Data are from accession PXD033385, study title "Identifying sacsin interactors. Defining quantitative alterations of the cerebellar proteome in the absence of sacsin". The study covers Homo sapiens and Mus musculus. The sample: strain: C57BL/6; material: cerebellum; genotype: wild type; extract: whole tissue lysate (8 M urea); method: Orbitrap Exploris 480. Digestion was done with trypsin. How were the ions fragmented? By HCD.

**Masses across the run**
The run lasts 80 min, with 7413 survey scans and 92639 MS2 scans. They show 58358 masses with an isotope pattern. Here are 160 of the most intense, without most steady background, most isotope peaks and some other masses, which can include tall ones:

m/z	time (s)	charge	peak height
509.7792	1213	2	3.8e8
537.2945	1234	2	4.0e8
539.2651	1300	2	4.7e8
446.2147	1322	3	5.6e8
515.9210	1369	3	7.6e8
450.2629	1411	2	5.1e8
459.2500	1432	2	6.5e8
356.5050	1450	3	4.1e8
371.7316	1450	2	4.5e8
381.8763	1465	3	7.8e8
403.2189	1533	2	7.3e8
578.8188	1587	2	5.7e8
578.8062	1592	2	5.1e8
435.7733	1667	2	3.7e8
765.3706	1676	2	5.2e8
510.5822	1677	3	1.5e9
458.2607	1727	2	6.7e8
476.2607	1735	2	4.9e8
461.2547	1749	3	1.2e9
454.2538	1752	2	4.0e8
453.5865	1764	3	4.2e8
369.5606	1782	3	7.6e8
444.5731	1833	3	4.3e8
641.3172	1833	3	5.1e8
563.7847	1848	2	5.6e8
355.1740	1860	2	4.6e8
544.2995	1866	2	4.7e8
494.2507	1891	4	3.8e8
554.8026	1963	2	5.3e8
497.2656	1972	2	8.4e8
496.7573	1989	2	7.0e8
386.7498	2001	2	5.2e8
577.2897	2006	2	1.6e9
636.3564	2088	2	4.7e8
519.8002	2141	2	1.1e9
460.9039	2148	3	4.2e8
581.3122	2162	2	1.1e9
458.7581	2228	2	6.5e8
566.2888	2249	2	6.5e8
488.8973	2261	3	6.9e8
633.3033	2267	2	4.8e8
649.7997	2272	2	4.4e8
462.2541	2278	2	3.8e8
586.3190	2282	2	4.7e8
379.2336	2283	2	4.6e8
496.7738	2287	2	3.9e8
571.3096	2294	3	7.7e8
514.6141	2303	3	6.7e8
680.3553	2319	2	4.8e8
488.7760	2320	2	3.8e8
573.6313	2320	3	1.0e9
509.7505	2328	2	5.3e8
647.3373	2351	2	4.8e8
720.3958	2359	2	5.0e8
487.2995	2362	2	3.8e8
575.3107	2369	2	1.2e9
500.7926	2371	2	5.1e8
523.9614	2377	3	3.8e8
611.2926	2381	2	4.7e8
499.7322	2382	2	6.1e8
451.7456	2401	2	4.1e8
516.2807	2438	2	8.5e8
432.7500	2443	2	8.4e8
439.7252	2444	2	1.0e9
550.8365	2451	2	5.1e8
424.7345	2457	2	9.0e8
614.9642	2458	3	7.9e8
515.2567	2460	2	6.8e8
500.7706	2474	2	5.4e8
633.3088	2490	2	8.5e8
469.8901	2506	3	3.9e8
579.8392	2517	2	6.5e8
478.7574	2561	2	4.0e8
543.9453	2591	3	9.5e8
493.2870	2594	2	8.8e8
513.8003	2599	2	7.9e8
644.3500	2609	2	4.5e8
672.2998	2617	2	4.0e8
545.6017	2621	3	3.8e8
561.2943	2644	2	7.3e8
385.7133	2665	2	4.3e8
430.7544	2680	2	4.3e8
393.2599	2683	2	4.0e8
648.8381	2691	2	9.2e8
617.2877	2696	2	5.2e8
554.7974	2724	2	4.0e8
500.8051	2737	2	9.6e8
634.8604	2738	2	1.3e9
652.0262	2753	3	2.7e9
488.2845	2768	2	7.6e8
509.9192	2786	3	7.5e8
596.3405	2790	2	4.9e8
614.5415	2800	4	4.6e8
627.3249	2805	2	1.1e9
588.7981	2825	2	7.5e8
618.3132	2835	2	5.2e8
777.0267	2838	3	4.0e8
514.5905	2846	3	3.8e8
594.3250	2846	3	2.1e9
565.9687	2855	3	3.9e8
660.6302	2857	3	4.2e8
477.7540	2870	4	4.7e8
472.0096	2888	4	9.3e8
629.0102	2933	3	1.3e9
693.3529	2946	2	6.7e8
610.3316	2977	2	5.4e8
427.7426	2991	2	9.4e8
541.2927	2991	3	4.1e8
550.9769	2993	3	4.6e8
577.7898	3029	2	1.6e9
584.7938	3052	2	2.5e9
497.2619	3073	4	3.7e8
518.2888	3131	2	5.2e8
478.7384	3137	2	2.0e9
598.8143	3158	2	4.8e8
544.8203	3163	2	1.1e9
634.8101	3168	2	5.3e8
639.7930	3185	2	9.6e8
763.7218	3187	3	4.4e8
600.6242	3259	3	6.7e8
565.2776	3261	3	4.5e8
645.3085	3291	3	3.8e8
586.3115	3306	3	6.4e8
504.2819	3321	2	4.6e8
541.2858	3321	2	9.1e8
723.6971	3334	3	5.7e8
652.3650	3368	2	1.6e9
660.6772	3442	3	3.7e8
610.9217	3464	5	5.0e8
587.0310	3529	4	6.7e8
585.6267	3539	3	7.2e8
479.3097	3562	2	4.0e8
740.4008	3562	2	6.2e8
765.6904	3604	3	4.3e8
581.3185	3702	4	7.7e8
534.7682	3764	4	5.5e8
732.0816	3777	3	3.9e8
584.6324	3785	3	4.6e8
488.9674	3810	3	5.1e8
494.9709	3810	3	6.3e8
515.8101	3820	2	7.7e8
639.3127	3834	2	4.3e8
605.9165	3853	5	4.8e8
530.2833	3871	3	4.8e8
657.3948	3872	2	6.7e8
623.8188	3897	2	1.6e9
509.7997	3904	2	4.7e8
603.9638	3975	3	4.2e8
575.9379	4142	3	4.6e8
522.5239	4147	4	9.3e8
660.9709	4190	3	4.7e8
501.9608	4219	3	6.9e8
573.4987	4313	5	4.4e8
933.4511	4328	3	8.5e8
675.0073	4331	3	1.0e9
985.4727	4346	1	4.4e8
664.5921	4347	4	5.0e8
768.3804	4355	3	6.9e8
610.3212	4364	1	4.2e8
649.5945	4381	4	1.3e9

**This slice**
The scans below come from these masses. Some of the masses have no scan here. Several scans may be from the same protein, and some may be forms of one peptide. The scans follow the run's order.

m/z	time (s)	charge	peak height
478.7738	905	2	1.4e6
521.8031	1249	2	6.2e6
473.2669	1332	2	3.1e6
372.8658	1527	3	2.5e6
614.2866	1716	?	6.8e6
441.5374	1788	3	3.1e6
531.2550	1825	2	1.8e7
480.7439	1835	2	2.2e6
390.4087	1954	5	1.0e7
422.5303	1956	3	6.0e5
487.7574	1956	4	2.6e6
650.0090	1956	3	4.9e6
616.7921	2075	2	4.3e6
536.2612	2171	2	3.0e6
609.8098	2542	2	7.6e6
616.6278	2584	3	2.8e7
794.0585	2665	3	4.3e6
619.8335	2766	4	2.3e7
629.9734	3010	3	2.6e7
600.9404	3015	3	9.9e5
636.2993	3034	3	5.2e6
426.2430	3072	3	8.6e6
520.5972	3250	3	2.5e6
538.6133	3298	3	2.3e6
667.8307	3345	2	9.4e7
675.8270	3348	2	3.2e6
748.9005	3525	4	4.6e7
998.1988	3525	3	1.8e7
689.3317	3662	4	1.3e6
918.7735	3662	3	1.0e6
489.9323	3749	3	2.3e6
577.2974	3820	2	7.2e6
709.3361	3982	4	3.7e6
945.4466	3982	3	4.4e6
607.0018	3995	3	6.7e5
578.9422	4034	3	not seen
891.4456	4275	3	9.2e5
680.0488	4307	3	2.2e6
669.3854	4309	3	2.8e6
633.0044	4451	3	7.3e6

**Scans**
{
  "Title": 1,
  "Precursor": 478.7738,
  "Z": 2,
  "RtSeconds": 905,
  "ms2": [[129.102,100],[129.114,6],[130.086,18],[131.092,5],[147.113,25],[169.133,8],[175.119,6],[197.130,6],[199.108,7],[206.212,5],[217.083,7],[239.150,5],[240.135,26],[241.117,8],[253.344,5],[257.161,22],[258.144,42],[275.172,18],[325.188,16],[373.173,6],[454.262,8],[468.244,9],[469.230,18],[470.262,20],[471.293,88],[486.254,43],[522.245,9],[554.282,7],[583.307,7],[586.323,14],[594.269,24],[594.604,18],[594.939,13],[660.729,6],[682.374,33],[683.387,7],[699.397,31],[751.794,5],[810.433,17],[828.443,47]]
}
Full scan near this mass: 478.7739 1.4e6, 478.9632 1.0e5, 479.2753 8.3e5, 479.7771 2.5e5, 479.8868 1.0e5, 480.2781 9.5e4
Rank 1: KELDPVQK (confident)
From: ATP synthase peripheral stalk subunit F6, mitochondrial (Atp5pf, P97450)
Fragment annotation: y1-H2O at 129.102, y4 at 471.293, y7 at 828.443, b4 at 486.254, b2 at 258.144, b6 at 682.374, y6 at 699.397, b2-H2O at 240.135, y1 at 147.113, y2-H2O at 257.161, precursor-NH3++ at 470.262, y1-NH3 at 130.086, y2 at 275.172, b4-NH3 at 469.230, b7 at 810.433, PVQ internal at 325.188, y5 at 586.323, b4-H2O at 468.244, b2-NH3 at 241.117, PV-CO internal at 169.133, y4-NH3 at 454.262, b5 at 583.307, PV internal at 197.130, y1-NH3 isotope at 131.092

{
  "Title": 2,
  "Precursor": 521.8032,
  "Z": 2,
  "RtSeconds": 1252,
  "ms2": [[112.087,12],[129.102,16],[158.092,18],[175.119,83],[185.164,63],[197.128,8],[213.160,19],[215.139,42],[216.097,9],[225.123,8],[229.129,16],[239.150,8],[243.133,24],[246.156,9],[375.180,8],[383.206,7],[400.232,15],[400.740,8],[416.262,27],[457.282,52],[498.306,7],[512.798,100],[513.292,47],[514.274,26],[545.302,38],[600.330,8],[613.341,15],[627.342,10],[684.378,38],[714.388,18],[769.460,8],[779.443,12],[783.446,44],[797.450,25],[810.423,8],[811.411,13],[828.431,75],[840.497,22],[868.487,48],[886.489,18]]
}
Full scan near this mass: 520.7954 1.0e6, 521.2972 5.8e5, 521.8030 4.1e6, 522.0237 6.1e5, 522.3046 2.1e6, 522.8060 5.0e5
Rank 1: ELVREGIAR (confident)
From: Isoaspartyl peptidase/L-asparaginase (Asrgl1, Q8C0M9)
Fragment annotation: precursor-H2O++ at 512.798, y1 at 175.119, LV-CO internal at 185.164, y8++ at 457.282, b8 at 868.487, precursor-NH3++ at 513.292, y7-NH3 at 783.446, a2 at 215.139, y5 at 545.302, y4 at 416.262, b7 at 797.450, b2 at 243.133, a8 at 840.497, LV internal at 213.160, y1-NH3 at 158.092, y2-NH3 at 229.129, imm R-NH3 at 112.087, b7-H2O at 779.443, b5 at 627.342, y2 at 246.156, y7++ at 400.740, a7 at 769.460, b2-H2O at 225.123, b4 at 498.306

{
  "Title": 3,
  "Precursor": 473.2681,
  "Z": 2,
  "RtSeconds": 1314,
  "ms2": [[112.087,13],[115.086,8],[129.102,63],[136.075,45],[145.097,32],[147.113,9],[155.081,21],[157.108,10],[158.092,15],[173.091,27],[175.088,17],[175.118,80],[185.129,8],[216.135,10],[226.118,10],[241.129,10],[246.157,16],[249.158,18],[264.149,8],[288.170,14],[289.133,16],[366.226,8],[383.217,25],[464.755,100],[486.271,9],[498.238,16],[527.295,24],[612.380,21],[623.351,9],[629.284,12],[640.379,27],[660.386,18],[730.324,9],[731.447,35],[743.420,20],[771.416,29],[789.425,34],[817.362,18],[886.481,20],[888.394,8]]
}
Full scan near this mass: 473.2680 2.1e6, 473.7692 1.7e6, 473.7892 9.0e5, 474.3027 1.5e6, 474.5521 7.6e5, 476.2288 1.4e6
Rank 1: REIQIMR (tentative) / RELQIMR (tentative)
From: AP2-associated protein kinase 1 (Aak1, Q3UHJ0) (or a close relative)
Fragment annotation for the first candidate: precursor-NH3++ at 464.755, y1 at 175.118, y6 at 789.425, b6 at 771.416, b5 at 640.379, b4 at 527.295, a5 at 612.380, a6 at 743.420, y5 at 660.386, y2-NH3 at 289.133, y1-NH3 at 158.092, imm R-NH3 at 112.087, y1-H2O at 157.108, IQIM internal at 486.271, b5-NH3 at 623.351, b4++ at 264.149

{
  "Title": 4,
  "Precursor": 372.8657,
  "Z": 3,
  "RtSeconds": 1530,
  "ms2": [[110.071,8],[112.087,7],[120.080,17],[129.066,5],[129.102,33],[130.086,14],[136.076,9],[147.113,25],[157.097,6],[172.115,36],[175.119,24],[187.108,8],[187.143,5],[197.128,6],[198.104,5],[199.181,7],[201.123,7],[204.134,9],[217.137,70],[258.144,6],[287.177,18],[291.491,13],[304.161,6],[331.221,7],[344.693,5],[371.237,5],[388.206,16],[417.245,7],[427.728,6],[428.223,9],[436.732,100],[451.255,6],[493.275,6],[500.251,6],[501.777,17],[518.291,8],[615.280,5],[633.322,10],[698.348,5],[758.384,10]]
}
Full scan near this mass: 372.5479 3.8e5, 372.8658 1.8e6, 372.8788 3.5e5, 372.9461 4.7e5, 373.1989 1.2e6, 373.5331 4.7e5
Rank 1: MIPSDLERR (confident)
From: Glutamate decarboxylase 2 (Gad2, P48320)
Fragment annotation: y7++ at 436.732, a2 at 217.137, y1 at 175.119, y4++ at 287.177, y6++ at 388.206, y7+++ at 291.491, y6-NH3 at 758.384, y7-NH3++ at 428.223, y2 at 331.221, imm R-NH3 at 112.087, y7-H2O++ at 427.728, y8++ at 493.275, y5++ at 344.693, PSDLER internal at 698.348

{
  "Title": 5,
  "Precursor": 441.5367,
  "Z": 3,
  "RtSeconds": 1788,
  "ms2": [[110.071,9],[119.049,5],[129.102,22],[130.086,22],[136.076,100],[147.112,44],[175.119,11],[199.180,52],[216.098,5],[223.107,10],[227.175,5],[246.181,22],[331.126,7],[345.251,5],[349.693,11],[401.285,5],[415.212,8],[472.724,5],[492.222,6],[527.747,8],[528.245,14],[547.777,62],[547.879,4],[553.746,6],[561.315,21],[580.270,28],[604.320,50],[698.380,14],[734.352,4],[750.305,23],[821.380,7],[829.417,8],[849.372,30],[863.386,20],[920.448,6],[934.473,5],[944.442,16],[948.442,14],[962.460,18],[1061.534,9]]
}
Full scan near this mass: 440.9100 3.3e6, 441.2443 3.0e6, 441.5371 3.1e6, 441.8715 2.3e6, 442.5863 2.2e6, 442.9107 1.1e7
Rank 1: YSQDMHC[Carbamidomethyl]LIR (confident)
From: AP2-associated protein kinase 1 (Aak1, Q3UHJ0)
Fragment annotation: imm Y at 136.076, y9++ at 580.270, y4 at 561.315, y7 at 944.442, y8-NH3++ at 528.245, y5 at 698.380, y1 at 175.119, y5++ at 349.693, a2 at 223.107, imm H at 110.071, y8-H2O++ at 527.747, y6 at 829.417, y6++ at 415.212, SQD internal at 331.126, y7++ at 472.724, y3 at 401.285

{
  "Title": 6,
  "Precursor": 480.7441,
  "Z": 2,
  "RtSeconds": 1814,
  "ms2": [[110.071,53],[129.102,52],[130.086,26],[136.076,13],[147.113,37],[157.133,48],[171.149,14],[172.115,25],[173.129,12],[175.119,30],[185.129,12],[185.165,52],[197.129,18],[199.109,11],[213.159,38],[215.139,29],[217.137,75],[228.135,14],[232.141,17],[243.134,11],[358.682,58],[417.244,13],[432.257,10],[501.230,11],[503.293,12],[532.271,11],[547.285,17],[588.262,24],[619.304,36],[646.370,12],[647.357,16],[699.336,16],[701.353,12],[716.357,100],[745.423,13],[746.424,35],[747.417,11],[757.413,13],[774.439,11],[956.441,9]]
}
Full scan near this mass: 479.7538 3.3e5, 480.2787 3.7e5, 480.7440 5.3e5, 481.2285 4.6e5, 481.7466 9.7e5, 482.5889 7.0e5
Rank 1: MIPSDLER (confident)
From: Glutamate decarboxylase 2 (Gad2, P48320)
Fragment annotation: y6 at 716.357, a2 at 217.137, y6++ at 358.682, y5 at 619.304, y1 at 175.119, y6-NH3 at 699.336, y3 at 417.244, y4 at 532.271

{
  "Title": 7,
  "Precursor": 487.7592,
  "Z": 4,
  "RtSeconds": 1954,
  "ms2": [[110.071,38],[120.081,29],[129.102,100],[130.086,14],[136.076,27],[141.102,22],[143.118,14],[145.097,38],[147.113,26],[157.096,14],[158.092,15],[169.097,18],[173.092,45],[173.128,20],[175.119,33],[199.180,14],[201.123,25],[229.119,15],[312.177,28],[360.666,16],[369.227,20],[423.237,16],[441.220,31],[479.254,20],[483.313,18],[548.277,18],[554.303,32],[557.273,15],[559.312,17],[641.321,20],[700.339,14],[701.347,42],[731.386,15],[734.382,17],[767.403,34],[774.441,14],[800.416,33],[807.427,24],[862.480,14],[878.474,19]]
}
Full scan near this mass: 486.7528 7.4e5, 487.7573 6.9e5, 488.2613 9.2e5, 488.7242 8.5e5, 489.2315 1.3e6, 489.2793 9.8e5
Rank 1: NATKPSRDWGPALLEHR (fairly confident)
From: Sodium- and chloride-dependent glycine transporter 1 (Slc6a9, P28571)
Fragment annotation: imm H at 110.071, y13++ at 767.403, y1 at 175.119, y4 at 554.303, y3 at 441.220, y2 at 312.177, b12++ at 641.321, b10-H2O++ at 548.277, b10++ at 557.273, a2 at 158.092

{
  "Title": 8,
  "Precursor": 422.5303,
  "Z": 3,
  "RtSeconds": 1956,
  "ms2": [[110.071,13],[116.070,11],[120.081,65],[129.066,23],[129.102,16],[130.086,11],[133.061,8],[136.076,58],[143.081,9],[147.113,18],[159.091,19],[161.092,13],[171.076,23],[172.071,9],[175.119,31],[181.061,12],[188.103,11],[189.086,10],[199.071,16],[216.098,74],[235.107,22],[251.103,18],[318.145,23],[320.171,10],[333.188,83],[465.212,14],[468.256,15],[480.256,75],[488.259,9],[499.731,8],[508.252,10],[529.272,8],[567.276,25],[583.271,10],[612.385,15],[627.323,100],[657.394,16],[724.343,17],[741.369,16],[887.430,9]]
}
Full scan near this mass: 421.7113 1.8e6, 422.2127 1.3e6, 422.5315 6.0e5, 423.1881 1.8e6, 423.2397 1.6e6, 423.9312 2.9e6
Rank 1: YSQDMHCLIR (tentative)
From: AP2-associated protein kinase 1 (Aak1, Q3UHJ0), if the peptide is right
Fragment annotation: imm Y at 136.076, y1 at 175.119, b2 at 251.103, imm H at 110.071, y8++ at 508.252, y7 at 887.430, y8-NH3++ at 499.731

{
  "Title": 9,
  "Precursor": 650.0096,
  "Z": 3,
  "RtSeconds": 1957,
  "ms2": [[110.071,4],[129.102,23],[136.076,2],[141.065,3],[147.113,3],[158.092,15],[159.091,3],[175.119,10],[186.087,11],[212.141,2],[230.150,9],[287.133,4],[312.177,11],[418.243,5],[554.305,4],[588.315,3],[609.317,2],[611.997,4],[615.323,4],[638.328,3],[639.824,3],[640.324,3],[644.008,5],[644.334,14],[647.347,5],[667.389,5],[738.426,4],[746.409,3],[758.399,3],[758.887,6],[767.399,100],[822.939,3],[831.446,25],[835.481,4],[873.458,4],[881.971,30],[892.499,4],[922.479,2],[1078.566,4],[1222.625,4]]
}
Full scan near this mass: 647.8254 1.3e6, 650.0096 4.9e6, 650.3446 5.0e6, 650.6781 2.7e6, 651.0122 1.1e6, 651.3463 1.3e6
The same neutral mass as scan 7, at another charge and at about the same time. Shared peaks include scan 7's y1, y2, y4 and y13++.
Rank 1: NATKPSRDWGPALLEHR (confident)
From: Sodium- and chloride-dependent glycine transporter 1 (Slc6a9, P28571)
Fragment annotation: y13++ at 767.399, y15++ at 881.971, y14++ at 831.446, a2 at 158.092, precursor-NH3+++ at 644.334, b2 at 186.087, y2 at 312.177, y1 at 175.119, TK internal at 230.150, y13-NH3++ at 758.887, precursor-H2O+++ at 644.008, y7++ at 418.243, y5 at 667.389, y7 at 835.481, y4 at 554.305, y15-NH3++ at 873.458, imm H at 110.071, y8 at 892.499, y6 at 738.426, y16+++ at 611.997, b3 at 287.133, y15+++ at 588.315, y13-H2O++ at 758.399, y14-NH3++ at 822.939, imm W at 159.091, TK-H2O internal at 212.141

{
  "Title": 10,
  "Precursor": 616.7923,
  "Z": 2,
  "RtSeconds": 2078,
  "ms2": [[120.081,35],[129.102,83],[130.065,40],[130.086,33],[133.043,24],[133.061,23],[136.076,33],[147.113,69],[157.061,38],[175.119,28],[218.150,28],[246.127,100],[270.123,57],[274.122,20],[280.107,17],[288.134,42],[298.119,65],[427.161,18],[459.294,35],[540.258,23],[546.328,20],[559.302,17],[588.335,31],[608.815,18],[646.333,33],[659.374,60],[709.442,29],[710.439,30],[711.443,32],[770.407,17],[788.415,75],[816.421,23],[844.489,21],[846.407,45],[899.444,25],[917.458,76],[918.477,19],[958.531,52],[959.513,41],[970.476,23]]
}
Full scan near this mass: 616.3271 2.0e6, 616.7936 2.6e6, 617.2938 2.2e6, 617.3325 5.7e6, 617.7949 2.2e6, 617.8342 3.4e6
Rank 1: EWEEAELQAK (confident)
From: Amyloid beta precursor like protein 2 (APLP2, Q06481, Homo sapiens)
Fragment annotation: y1-H2O at 129.102, y8 at 917.458, y7 at 788.415, y1 at 147.113, b2-H2O at 298.119, y6 at 659.374, a2 at 288.134, y4 at 459.294, y1-NH3 at 130.086, y5 at 588.335, y2 at 218.150, y8-H2O at 899.444, b3-H2O at 427.161, y7-H2O at 770.407

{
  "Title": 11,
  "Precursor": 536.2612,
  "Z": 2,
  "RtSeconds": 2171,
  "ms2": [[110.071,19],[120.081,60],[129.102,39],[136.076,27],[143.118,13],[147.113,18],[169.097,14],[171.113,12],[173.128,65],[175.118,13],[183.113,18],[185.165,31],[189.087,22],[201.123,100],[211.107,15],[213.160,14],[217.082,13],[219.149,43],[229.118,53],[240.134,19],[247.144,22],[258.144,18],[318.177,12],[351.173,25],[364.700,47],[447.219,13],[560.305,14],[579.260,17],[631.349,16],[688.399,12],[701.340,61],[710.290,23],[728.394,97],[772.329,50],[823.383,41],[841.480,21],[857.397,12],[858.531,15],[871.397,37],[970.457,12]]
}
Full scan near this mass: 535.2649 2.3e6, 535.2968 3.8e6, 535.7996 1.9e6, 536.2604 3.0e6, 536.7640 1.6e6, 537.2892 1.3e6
Rank 1: SLVSSYEMR (fairly confident)
From: Tsc22 domain family, member 4 (Tsc22d4, D3YZZ4)
Fragment annotation: b2 at 201.123, a2 at 173.128, y6 at 772.329, y7 at 871.397, imm Y at 136.076, b2-H2O at 183.113, y1 at 175.118
Another precursor seems to contribute: EVLPALEGNK [z=2] - y1 at 147.113, b2 at 229.118, y3 at 318.177, y4 at 447.219, y5 at 560.305, y7 at 728.394, y8 at 841.480

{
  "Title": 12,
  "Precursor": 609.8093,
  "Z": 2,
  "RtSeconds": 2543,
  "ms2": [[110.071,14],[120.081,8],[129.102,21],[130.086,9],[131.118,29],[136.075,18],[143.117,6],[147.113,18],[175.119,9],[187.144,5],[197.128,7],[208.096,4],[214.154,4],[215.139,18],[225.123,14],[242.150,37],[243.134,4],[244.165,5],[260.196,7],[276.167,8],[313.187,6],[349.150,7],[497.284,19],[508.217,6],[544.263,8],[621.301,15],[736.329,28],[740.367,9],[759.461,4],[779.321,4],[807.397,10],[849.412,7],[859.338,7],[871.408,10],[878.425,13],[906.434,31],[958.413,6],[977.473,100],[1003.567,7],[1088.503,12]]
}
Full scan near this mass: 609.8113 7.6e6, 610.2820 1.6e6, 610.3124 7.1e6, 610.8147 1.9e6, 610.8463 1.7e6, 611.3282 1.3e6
Rank 1: LQAGIDLCETR (confident)
From: Isoaspartyl peptidase/L-asparaginase (Asrgl1, Q8C0M9)
Fragment annotation: y9 at 977.473, b2 at 242.150, y8 at 906.434, y6 at 736.329, y5 at 621.301, b2-NH3 at 225.123, y10-NH3 at 1088.503, y1 at 175.119, y2 at 276.167, y10-H2O++ at 544.263, y7 at 849.412, y4 at 508.217, b3 at 313.187, a2 at 214.154

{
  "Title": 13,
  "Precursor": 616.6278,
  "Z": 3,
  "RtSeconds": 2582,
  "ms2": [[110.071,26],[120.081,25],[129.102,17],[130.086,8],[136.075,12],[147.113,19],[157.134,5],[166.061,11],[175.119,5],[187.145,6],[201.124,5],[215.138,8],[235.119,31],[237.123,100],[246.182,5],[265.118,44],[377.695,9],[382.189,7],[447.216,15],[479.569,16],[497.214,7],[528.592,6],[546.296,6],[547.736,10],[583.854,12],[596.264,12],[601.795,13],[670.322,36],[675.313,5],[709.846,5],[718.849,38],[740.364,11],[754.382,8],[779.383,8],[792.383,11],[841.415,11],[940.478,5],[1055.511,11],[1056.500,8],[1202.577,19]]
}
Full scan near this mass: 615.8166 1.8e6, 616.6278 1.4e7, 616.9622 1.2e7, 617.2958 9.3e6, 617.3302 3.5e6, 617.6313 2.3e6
Rank 1: not identified

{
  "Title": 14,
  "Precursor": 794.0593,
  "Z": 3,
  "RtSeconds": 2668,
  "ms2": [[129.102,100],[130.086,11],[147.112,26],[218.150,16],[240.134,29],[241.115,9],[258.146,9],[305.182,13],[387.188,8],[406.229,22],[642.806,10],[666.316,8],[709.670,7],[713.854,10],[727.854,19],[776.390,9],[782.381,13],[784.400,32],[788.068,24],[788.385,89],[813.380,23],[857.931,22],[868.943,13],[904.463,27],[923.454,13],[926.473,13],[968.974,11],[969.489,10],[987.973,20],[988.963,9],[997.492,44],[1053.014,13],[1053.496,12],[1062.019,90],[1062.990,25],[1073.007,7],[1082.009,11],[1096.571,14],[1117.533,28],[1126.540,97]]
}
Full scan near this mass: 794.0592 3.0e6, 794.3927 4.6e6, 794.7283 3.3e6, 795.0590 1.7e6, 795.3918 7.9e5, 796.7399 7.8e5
Rank 1: KEEGEAFAREHGLIFMETSAK (confident)
From: Ras-related protein Rab-2A (Rab2a, P53994)
Fragment annotation: y1-H2O at 129.102, y20++ at 1126.540, y19++ at 1062.019, precursor-NH3+++ at 788.385, y18++ at 997.492, b14++ at 784.400, b2-H2O at 240.134, b20++ at 1117.533, y16++ at 904.463, y1 at 147.112, y7 at 813.380, y4 at 406.229, b15++ at 857.931, b17++ at 987.973, b13++ at 727.854, y2 at 218.150, y10 at 1096.571, y3 at 305.182, y15++ at 868.943, y8 at 926.473, b16++ at 923.454, y19-H2O++ at 1053.014, y19-NH3++ at 1053.496, y1-NH3 at 130.086, b19++ at 1082.009, y17++ at 968.974, b11++ at 642.806, b2-NH3 at 241.115, b2 at 258.146, b3 at 387.188, y6 at 666.316, b19-H2O++ at 1073.007

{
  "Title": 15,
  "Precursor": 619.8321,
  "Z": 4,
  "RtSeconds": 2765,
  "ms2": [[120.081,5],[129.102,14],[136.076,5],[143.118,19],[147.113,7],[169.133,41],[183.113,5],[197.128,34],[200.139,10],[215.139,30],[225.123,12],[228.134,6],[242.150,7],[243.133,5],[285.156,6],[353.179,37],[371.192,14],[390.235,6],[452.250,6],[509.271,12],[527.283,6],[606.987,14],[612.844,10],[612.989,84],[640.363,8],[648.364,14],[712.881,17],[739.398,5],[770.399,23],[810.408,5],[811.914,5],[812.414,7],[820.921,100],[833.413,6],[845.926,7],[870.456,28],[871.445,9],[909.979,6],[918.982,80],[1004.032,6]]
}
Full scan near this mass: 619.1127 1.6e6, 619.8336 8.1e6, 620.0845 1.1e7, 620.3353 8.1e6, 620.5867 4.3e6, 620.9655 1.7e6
Rank 1: ELQVGIPVTDEAGQRLGHSVTAAK (confident)
From: Sideroflexin-3 (Sfxn3, Q91V61)
Fragment annotation: y16++ at 820.921, y18+++ at 612.989, y18++ at 918.982, PV-CO internal at 169.133, b3-H2O at 353.179, PV internal at 197.128, a2 at 215.139, y17++ at 870.456, y15++ at 770.399, y14++ at 712.881, y13++ at 648.364, y1-H2O at 129.102, b3 at 371.192, b2-H2O at 225.123, b5-H2O at 509.271, y2-H2O at 200.139, y12++ at 612.844, b6 at 640.363, y16-NH3++ at 812.414, y1 at 147.113, LQ internal at 242.150, b5 at 527.283, y4 at 390.235, y20++ at 1004.032, b4-H2O at 452.250, QV internal at 228.134, QVG internal at 285.156, y18-H2O++ at 909.979, b2 at 243.133, y16-H2O++ at 811.914

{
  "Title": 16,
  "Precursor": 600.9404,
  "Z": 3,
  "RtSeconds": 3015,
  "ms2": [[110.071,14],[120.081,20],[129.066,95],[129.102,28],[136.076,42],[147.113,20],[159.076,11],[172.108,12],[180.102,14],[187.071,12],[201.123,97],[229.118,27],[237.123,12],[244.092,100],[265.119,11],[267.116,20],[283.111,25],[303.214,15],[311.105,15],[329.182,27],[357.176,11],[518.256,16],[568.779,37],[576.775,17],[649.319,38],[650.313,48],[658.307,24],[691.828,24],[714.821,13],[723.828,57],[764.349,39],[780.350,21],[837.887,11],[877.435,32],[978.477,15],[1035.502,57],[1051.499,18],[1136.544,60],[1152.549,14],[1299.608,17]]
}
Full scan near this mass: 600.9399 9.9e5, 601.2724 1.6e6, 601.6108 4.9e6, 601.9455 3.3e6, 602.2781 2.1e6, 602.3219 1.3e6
Rank 1: GADIMYTGT[Formyl]VDC[Carbamidomethyl]WRK (tentative) / GADIMYT[Formyl]GTVDC[Carbamidomethyl]WRK (tentative)
From: ADP/ATP translocase 1 (SLC25A4, P12235, Homo sapiens) (or a close relative)
Fragment annotation for the first candidate: b3 at 244.092, b2 at 129.066, imm Y at 136.076, y5 at 764.349, y4 at 649.319, y1-H2O at 129.102, a4 at 329.182, y1 at 147.113, y2 at 303.214, b4 at 357.176

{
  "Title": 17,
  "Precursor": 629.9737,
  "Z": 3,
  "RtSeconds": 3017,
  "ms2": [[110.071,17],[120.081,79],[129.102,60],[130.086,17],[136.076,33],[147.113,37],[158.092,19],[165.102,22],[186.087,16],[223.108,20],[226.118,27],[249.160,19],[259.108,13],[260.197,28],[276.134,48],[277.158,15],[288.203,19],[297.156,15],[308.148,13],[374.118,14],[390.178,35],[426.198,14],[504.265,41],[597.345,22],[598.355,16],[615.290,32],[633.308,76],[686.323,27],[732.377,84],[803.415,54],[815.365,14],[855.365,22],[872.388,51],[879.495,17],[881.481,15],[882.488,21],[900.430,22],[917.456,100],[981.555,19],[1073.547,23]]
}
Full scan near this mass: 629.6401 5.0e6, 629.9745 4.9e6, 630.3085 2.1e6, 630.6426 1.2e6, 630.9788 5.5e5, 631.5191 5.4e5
Rank 1: FQNPQAEGVNAVEDEIK (confident)
From: AP2-associated protein kinase 1 (Aak1, Q3UHJ0)
Fragment annotation: y8 at 917.456, y6 at 732.377, imm F at 120.081, y5 at 633.308, y1-H2O at 129.102, y7 at 803.415, b8 at 872.388, b2 at 276.134, y4 at 504.265, y1 at 147.113, b3 at 390.178, b5 at 615.290, y2 at 260.197, PQ internal at 226.118, b6 at 686.323, y10 at 1073.547, y8-NH3 at 900.430, b8-NH3 at 855.365, NA-CO internal at 158.092, y1-NH3 at 130.086, NA internal at 186.087, PQA internal at 297.156, b7 at 815.365, PQAE internal at 426.198, EDE internal at 374.118, b2-NH3 at 259.108

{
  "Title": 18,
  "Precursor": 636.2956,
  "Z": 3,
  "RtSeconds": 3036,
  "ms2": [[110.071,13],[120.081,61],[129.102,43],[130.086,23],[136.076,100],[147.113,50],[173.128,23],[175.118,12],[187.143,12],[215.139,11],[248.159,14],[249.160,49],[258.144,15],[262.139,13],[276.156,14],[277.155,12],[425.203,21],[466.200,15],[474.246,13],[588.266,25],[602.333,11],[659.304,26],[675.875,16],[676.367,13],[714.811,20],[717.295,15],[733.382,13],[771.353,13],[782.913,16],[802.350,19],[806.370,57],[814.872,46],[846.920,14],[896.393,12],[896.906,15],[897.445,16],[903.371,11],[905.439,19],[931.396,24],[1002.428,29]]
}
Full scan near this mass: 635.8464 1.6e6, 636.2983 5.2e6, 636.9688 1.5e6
Rank 1: VDMRDGQEAVFAYYDK (fairly confident)
From: Tenascin-R (Tnr, Q8BYI9)
Fragment annotation: imm Y at 136.076, imm F at 120.081, y6 at 806.370, y1 at 147.113, y1-H2O at 129.102, b9 at 1002.428, y5 at 659.304, y4 at 588.266, b8 at 931.396, y1-NH3 at 130.086, y3 at 425.203, b7 at 802.350, y7 at 905.439, b8++ at 466.200, y2 at 262.139

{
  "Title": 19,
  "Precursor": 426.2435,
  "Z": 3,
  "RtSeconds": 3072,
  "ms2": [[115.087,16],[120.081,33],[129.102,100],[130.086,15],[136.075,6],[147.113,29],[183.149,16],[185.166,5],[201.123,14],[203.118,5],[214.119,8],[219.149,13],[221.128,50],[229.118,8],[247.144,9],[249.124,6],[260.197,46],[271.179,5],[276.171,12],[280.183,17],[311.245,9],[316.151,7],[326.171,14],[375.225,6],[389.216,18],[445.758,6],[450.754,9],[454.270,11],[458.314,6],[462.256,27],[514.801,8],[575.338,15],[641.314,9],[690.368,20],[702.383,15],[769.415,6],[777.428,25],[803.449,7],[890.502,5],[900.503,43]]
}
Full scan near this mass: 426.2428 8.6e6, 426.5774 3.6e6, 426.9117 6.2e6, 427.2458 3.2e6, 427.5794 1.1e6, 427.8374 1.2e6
Rank 1: TFKPIDLSDLK (confident)
From: Mapk-regulated corepressor-interacting protein 1 (Mcrip1, Q3UGS4)
Fragment annotation: y1-H2O at 129.102, a2 at 221.128, y2 at 260.197, y8 at 900.503, imm F at 120.081, y1 at 147.113, y4 at 462.256, y6 at 690.368, y1-NH3 at 130.086, y5 at 575.338, b6 at 702.383, LS internal at 201.123, PID internal at 326.171, FK internal at 276.171, y8++ at 450.754, PIDLSD internal at 641.314, y9++ at 514.801, ID internal at 229.118, y7 at 803.449, DLS internal at 316.151, b2 at 249.124, y3 at 375.225

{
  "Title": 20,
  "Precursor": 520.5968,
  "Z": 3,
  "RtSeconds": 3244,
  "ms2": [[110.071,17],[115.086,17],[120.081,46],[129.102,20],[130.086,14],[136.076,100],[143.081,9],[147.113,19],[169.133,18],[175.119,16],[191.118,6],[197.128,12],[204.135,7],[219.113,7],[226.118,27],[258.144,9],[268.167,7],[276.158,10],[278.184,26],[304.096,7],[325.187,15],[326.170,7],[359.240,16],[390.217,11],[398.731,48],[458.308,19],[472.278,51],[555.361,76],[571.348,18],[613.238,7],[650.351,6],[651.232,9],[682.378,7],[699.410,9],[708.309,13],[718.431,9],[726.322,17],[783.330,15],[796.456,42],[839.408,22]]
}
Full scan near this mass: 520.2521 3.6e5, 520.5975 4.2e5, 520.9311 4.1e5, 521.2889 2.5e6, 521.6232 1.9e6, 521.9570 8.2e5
Rank 1: FAEDMGIPQVPVEK (confident)
From: Isoaspartyl peptidase/L-asparaginase (Asrgl1, Q8C0M9)
Fragment annotation: y4 at 472.278, y7++ at 398.731, imm F at 120.081, y7 at 796.456, y1-H2O at 129.102, y1 at 147.113, y5 at 571.348, PQV internal at 325.187, y1-NH3 at 130.086, y7-NH3++ at 390.217, y2 at 276.158, y6 at 699.410, b6 at 651.232, y2-H2O at 258.144, GIP internal at 268.167, PVE internal at 326.170, b2 at 219.113, y6-NH3 at 682.378, DMG internal at 304.096, a2 at 191.118, PQVPVE internal at 650.351

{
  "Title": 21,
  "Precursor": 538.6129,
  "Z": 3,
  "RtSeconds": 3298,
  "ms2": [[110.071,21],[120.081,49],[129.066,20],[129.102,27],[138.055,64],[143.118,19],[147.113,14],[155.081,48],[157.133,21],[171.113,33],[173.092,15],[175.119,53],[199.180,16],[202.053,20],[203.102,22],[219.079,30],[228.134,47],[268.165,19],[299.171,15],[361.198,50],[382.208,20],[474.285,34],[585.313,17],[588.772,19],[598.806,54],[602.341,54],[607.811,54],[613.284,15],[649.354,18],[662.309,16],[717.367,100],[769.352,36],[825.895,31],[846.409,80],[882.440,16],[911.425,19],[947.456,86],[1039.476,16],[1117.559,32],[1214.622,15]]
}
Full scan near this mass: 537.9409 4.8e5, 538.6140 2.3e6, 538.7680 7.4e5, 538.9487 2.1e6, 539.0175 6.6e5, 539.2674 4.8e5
Rank 1: AGVATPGLTEDQLWR (confident)
From: Sideroflexin-3 (Sfxn3, Q91V61)
Fragment annotation: y5 at 717.367, y7 at 947.456, y6 at 846.409, y10-H2O++ at 598.806, y10++ at 607.811, y4 at 602.341, y1 at 175.119, y2 at 361.198, PG internal at 155.081, b3 at 228.134, y3 at 474.285, VA internal at 171.113, y9 at 1117.559, b5-H2O at 382.208, b2 at 129.066, VA-CO internal at 143.118, PGL internal at 268.165, y4-NH3 at 585.313, AT internal at 173.092, b4 at 299.171, PGLTED internal at 613.284, y10 at 1214.622

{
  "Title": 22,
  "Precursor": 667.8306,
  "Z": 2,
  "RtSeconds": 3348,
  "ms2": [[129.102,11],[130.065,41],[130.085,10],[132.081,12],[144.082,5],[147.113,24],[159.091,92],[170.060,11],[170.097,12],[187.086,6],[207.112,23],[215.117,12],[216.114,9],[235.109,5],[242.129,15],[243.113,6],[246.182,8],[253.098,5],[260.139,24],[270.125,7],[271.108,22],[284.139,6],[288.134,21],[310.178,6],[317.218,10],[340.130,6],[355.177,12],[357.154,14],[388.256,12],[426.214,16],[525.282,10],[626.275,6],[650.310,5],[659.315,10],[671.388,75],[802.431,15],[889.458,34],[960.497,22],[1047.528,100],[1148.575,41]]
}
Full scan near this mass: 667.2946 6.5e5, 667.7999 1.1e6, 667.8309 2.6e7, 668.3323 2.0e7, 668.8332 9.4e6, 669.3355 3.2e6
Rank 1: WTSASMPWAAVK (confident)
From: Isoaspartyl peptidase/L-asparaginase (Asrgl1, Q8C0M9)
Fragment annotation: y10 at 1047.528, imm W at 159.091, y6 at 671.388, y11 at 1148.575, y8 at 889.458, y1 at 147.113, a2 at 260.139, y9 at 960.497, b2 at 288.134, PWAA internal at 426.214, y7 at 802.431, b3-H2O at 357.154, y4 at 388.256, PWA internal at 355.177, y1-H2O at 129.102, y3 at 317.218, precursor-NH3++ at 659.315, y1-NH3 at 130.085, PWAAV internal at 525.282, y2 at 246.182, b2-H2O at 270.125, PW internal at 284.139

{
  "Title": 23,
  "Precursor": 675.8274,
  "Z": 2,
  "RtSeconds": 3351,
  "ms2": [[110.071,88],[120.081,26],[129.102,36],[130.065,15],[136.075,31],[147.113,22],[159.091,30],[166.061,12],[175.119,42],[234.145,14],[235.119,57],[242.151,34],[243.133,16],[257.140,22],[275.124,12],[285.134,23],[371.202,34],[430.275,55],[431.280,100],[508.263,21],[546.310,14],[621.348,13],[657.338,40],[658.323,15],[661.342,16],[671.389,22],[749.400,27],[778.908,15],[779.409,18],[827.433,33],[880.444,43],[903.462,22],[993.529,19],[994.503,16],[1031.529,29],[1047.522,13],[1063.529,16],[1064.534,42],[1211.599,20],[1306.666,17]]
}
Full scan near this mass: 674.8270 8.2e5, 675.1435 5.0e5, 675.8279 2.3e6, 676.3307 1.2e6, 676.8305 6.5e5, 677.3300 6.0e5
Compared with scan 22, this peptide measures about 15.99 Da heavier. Shared peaks include scan 22's y1 and y6. Moved by the same mass: that scan's y10 to 1063.529.
Rank 1: WTSASM[Oxidation]PWAAVK (fairly confident)
From: Isoaspartyl peptidase/L-asparaginase (Asrgl1, Q8C0M9)
Fragment annotation: y1-H2O at 129.102, imm W at 159.091, y1 at 147.113, y6 at 671.389, y10 at 1063.529

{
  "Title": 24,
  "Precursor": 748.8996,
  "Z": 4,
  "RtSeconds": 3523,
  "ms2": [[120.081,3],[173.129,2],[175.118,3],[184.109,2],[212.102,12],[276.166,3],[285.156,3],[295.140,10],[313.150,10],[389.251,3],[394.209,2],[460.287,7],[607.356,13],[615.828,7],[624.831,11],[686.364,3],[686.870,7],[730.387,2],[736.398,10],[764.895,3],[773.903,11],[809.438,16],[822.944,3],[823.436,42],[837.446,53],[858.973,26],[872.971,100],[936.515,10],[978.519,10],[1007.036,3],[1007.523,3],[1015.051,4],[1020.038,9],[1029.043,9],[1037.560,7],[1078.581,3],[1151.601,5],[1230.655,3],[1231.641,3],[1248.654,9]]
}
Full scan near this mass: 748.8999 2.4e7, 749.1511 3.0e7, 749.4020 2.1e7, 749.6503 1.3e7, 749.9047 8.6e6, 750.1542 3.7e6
Rank 1: VSYRPTQVGRLDSSVVPNTVTEFAITR (confident)
From: Tenascin-R (Tnr, Q8BYI9)
Fragment annotation: b16++ at 872.971, y7 at 837.446, b15++ at 823.436, y5 at 607.356, PN internal at 212.102, y11++ at 624.831, b14++ at 773.903, y6 at 736.398, b18++ at 978.519, y8 at 936.515, PNT internal at 313.150, PNT-H2O internal at 295.140, b19-H2O++ at 1020.038, y11 at 1248.654, b19++ at 1029.043, y11-H2O++ at 615.828, y4 at 460.287, y9 at 1037.560, b12++ at 686.870, y10 at 1151.601, b14-H2O++ at 764.895, b20++ at 1078.581, y3 at 389.251, y11-NH3 at 1231.641, y1 at 175.118, y2 at 276.166, y11-H2O at 1230.655, b19+++ at 686.364, imm F at 120.081, QVG internal at 285.156, PN-CO internal at 184.109, b13++ at 730.387

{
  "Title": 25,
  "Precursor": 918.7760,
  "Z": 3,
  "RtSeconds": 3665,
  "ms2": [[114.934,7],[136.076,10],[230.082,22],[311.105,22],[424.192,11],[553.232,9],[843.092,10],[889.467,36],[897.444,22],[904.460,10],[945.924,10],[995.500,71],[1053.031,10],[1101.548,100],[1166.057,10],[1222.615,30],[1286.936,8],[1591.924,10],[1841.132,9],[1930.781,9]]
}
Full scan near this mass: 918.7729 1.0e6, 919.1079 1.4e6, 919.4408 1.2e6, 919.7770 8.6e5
Rank 1: YM[Oxidation]LEPDPDKRPDIYQVSYFSFK (fairly confident)
From: AP2-associated protein kinase 1 (Aak1, Q3UHJ0)
Fragment annotation: y18++ at 1101.548, y16++ at 995.500, y14++ at 889.467, y20++ at 1222.615, precursor-CH4SO+++ at 897.444, b2 at 311.105, b3 at 424.192, y17++ at 1053.031, y19++ at 1166.057, imm Y at 136.076, b4 at 553.232

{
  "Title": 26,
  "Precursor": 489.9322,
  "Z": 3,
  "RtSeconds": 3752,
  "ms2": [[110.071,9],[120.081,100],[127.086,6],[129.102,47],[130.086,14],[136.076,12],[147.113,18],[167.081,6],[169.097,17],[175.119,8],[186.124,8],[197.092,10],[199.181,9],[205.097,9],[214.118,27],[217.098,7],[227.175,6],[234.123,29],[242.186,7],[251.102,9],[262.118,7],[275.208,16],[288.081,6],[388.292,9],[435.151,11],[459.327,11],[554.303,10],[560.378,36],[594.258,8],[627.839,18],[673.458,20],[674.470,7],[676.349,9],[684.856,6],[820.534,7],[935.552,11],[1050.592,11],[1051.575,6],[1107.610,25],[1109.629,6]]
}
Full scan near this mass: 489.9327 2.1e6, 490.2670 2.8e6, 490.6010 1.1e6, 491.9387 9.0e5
Rank 1: VNFGDDFLTALKK (confident)
From: Tubulin-specific chaperone E (Tbce, Q8CIV8)
Fragment annotation: imm F at 120.081, y1-H2O at 129.102, y5 at 560.378, NF-CO internal at 234.123, b2 at 214.118, y10 at 1107.610, y6 at 673.458, y1 at 147.113, y11++ at 627.839, y2 at 275.208, y1-NH3 at 130.086, FGDD internal at 435.151, y8 at 935.552, y4 at 459.327, y9 at 1050.592, b2-NH3 at 197.092, y10++ at 554.303, FG internal at 205.097, y12-NH3++ at 676.349, y3 at 388.292, a2 at 186.124, y7 at 820.534, LK internal at 242.186, NF internal at 262.118, y12++ at 684.856, GDD internal at 288.081

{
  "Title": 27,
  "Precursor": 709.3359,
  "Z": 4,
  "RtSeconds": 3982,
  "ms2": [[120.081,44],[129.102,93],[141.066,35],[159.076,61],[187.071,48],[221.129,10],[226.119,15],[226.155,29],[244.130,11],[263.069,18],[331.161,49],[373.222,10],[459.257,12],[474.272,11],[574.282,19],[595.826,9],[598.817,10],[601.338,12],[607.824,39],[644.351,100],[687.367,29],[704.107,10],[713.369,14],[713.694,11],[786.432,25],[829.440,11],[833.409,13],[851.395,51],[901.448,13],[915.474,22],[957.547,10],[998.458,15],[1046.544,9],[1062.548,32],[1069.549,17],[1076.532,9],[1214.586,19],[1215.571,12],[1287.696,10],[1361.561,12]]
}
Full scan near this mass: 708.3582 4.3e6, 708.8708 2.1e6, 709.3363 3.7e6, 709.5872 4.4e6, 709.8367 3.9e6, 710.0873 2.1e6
Rank 1: GEM[Oxidation]DTFPTFKFDDPKFEVIDKPQS (fairly confident)
From: ATP synthase peripheral stalk subunit F6, mitochondrial (Atp5pf, P97450)
Fragment annotation: y11++ at 644.351, a2 at 159.076, y3 at 331.161, b2 at 187.071, imm F at 120.081, y9 at 1062.548, PK internal at 226.155, y6 at 687.367, y7 at 786.432, y8 at 915.474, y5 at 574.282, M[Oxidation]D internal at 263.069, y18++ at 1069.549, PQ internal at 226.119, y18+++ at 713.369, y4 at 459.257, PKFEV internal at 601.338, PTFK internal at 474.272, DK internal at 244.130, y4-H2O++ at 221.129, PKF internal at 373.222, y11 at 1287.696, y10++ at 595.826

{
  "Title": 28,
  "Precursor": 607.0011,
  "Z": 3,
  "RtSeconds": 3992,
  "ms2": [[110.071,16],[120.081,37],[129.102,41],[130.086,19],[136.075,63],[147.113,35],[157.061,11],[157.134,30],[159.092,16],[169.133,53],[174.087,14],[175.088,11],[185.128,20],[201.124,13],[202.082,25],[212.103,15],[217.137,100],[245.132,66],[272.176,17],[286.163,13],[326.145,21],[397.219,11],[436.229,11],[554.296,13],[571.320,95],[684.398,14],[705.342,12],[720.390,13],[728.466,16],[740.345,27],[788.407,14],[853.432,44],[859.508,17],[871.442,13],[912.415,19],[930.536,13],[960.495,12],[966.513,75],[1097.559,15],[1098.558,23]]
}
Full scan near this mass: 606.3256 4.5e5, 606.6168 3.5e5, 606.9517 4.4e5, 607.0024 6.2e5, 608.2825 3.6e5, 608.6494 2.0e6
Rank 1: QARPTYATAMLQNLLK (fairly confident)
From: Unconventional myosin-VI (Myo6, Q64331)
Fragment annotation: imm Y at 136.075, y1-H2O at 129.102, y1 at 147.113, y1-NH3 at 130.086, y7 at 859.508, y6 at 728.466, b7 at 788.407, b5 at 554.296, b8-H2O at 871.442, y8 at 930.536, b9 at 960.495, b4-NH3 at 436.229

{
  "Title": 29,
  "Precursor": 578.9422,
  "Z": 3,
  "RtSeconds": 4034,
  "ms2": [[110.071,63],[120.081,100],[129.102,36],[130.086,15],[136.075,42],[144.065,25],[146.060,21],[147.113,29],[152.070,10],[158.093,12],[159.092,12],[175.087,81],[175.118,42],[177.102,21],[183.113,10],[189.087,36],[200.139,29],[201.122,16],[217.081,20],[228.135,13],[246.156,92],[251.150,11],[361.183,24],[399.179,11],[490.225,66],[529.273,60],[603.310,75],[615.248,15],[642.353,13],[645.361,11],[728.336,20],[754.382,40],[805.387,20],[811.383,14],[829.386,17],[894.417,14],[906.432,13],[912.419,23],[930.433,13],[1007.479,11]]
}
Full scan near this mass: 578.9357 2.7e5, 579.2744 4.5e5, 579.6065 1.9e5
Rank 1: DTFNHLTTW[Oxidation]LEDAR (fairly confident)
From: Ras-related protein Rab-2A (Rab2a, P53994)
Fragment annotation: imm F at 120.081, y2 at 246.156, y5 at 603.310, y4 at 490.225, imm H at 110.071, y1 at 175.118, a2 at 189.087, y3 at 361.183, b8-H2O at 912.419, b6 at 728.336, y6 at 805.387, b2 at 217.081, b7 at 829.386, b5 at 615.248, b8 at 930.433, y7 at 906.432, imm W at 159.092, y1-NH3 at 158.093, FNH internal at 399.179, y8 at 1007.479, HL internal at 251.150

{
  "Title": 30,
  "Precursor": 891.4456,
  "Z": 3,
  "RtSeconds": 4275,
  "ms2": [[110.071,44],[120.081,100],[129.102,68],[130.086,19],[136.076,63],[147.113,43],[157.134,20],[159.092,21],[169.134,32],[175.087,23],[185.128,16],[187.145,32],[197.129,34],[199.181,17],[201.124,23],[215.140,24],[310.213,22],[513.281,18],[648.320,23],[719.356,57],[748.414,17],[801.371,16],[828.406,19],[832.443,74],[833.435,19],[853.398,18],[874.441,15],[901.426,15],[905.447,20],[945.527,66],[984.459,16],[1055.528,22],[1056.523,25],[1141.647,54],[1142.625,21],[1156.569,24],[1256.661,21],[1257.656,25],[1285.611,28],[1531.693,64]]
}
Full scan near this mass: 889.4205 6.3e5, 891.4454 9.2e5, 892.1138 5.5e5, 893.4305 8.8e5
Rank 1: ARIPFYGSYTEMDPVIIASEGVEK (confident)
From: Signal recognition particle subunit SRP54 (Srp54, P14576)
Fragment annotation: imm F at 120.081, y8 at 832.443, y1-H2O at 129.102, y9 at 945.527, b13 at 1531.693, imm Y at 136.076, y7 at 719.356, y11 at 1141.647, y1 at 147.113, PV internal at 197.129, PV-CO internal at 169.134, b11 at 1285.611, b19++ at 1056.523, y12 isotope at 1257.656, b10 at 1156.569, y6 at 648.320, PVI internal at 310.213, b9 at 1055.528, y12 at 1256.661, IA-CO internal at 157.134, y1-NH3 at 130.086, b6 at 748.414, IA internal at 185.128, b8-H2O at 874.441

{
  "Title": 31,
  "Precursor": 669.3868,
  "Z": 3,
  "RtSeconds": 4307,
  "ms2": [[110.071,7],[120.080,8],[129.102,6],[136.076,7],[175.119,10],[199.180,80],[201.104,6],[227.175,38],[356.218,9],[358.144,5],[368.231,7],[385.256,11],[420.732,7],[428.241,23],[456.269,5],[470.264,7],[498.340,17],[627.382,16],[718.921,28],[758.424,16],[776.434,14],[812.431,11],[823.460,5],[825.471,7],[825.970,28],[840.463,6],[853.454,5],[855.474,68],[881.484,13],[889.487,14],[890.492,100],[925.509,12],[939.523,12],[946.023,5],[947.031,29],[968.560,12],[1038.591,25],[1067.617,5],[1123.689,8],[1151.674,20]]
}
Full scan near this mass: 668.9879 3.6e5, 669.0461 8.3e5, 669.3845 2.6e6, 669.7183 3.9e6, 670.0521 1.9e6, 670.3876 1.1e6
Rank 1: LLEVDNRVVLPMELPIR (confident)
From: Cytochrome c oxidase subunit 2 (Mtco2, P00405)
Fragment annotation: y15++ at 890.492, a2 at 199.180, y7 at 855.474, b2 at 227.175, y16++ at 947.031, y12++ at 718.921, y14++ at 825.970, b9 at 1038.591, y7++ at 428.241, b10 at 1151.674, y4 at 498.340, y5 at 627.382, y6 at 758.424, y13++ at 776.434, y15-H2O++ at 881.484, y8 at 968.560, b8 at 939.523, y3 at 385.256, y1 at 175.119, b3 at 356.218, a10 at 1123.689, b7++ at 420.732, y3-NH3 at 368.231, b8++ at 470.264, b7 at 840.463, PME internal at 358.144, y9 at 1067.617

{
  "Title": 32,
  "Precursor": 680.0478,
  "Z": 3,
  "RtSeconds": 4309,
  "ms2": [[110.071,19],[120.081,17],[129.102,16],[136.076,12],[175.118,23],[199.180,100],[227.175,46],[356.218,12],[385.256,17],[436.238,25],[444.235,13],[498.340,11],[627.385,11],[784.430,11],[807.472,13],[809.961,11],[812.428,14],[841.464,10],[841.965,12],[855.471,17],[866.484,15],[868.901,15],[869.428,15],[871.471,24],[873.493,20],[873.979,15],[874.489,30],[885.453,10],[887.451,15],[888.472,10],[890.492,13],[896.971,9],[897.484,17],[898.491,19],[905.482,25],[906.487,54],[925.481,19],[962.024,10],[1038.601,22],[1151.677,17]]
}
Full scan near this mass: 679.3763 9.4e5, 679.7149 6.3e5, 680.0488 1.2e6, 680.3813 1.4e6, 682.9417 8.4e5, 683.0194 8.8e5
Compared with scan 31, this peptide measures about 31.98 Da heavier. Shared peaks include scan 31's b2, b3, b9, b10, y1, y3, y4 and y5. Moved by the same mass, divided by the ion's charge: scan 31's y7++ to 444.235, y14++ to 841.965, y15++ to 906.487.
Rank 1: LLEVDNRVVLP[Oxidation]M[Oxidation]ELPIR (leaning)
From: Cytochrome c oxidase subunit 2 (Mtco2, P00405), if the peptide is right
Fragment annotation: a2 at 199.180, y15++ at 906.487, b2 at 227.175, y15-CH4SO++ at 874.489, y1 at 175.118, b9 at 1038.601, b10 at 1151.677, y3 at 385.256, y15-H2O++ at 897.484, y7++ at 444.235, y14++ at 841.965, b3 at 356.218, y4 at 498.340, y14-CH4SO++ at 809.961, y5 at 627.385

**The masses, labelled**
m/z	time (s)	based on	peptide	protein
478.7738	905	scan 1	KELDPVQK	Atp5pf
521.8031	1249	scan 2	ELVREGIAR	Asrgl1
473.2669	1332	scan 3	REIQIMR (I or L uncertain)	Aak1 (or a close relative)
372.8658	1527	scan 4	MIPSDLERR	Gad2
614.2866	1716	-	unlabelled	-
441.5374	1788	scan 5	YSQDMHC[Carbamidomethyl]LIR	Aak1
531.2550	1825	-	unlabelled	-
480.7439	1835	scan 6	MIPSDLER	Gad2
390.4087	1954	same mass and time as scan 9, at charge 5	NATKPSRDWGPALLEHR	Slc6a9
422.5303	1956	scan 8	YSQDMHCLIR (only a guess)	Aak1, if the peptide is right
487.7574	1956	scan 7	NATKPSRDWGPALLEHR	Slc6a9
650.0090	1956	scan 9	NATKPSRDWGPALLEHR	Slc6a9
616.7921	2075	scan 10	EWEEAELQAK	APLP2
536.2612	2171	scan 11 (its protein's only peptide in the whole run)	SLVSSYEMR	Tsc22d4 (rests on one peptide)
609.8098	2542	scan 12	LQAGIDLCETR	Asrgl1
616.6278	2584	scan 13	unlabelled	-
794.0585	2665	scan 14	KEEGEAFAREHGLIFMETSAK	Rab2a
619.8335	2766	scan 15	ELQVGIPVTDEAGQRLGHSVTAAK	Sfxn3
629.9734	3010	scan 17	FQNPQAEGVNAVEDEIK	Aak1
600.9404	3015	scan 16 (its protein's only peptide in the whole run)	GADIMYTGT[Formyl]VDC[Carbamidomethyl]WRK (site uncertain)	SLC25A4 (or a close relative) (rests on one peptide)
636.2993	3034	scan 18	VDMRDGQEAVFAYYDK	Tnr
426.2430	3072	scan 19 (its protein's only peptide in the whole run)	TFKPIDLSDLK	Mcrip1 (rests on one peptide)
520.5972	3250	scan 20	FAEDMGIPQVPVEK	Asrgl1
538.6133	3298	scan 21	AGVATPGLTEDQLWR	Sfxn3
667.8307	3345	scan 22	WTSASMPWAAVK	Asrgl1
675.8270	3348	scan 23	WTSASM[Oxidation]PWAAVK	Asrgl1
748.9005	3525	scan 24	VSYRPTQVGRLDSSVVPNTVTEFAITR	Tnr
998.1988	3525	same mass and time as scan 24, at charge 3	VSYRPTQVGRLDSSVVPNTVTEFAITR	Tnr
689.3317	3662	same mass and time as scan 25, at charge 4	YM[Oxidation]LEPDPDKRPDIYQVSYFSFK	Aak1
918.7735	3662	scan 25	YM[Oxidation]LEPDPDKRPDIYQVSYFSFK	Aak1
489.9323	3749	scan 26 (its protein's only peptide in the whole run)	VNFGDDFLTALKK	Tbce (rests on one peptide)
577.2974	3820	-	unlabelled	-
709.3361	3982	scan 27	GEM[Oxidation]DTFPTFKFDDPKFEVIDKPQS	Atp5pf
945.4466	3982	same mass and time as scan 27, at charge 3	GEM[Oxidation]DTFPTFKFDDPKFEVIDKPQS	Atp5pf
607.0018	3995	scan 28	QARPTYATAMLQNLLK	Myo6
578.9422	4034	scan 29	DTFNHLTTW[Oxidation]LEDAR	Rab2a
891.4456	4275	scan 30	ARIPFYGSYTEMDPVIIASEGVEK	Srp54
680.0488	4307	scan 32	LLEVDNRVVLP[Oxidation]M[Oxidation]ELPIR (uncertain)	Mtco2, if the peptide is right
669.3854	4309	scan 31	LLEVDNRVVLPMELPIR	Mtco2
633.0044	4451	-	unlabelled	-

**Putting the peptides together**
- Scans 1 and 27: 2 peptides of ATP synthase peripheral stalk subunit F6, mitochondrial (Atp5pf, P97450). These scans cover residues 34-41 and 85-108 of its 108 residues.
- Scans 2, 12, 20, 22 and 23: 4 peptides of Isoaspartyl peptidase/L-asparaginase (Asrgl1, Q8C0M9). These scans cover residues 38-46, 142-155, 295-306 and 310-320 of its 326 residues.
- Scans 3, 5, 17 and 25: 4 peptides of AP2-associated protein kinase 1 (Aak1, Q3UHJ0). These scans cover residues 89-95, 202-218 and 282-313 of its 959 residues. 1 of the peptides could also come from a close relative. Scan 8 may belong here too.
- Scans 4 and 6: 2 peptides of Glutamate decarboxylase 2 (Gad2, P48320). These scans cover residues 310-318 of its 585 residues.
- Scans 14 and 29: 2 peptides of Ras-related protein Rab-2A (Rab2a, P53994). These scans cover residues 92-105 and 131-151 of its 212 residues.
- Scans 15 and 21: 2 peptides of Sideroflexin-3 (Sfxn3, Q91V61). These scans cover residues 55-69 and 199-222 of its 321 residues.
- Scans 18 and 24: 2 peptides of Tenascin-R (Tnr, Q8BYI9). These scans cover residues 896-922 and 1228-1243 of its 1358 residues.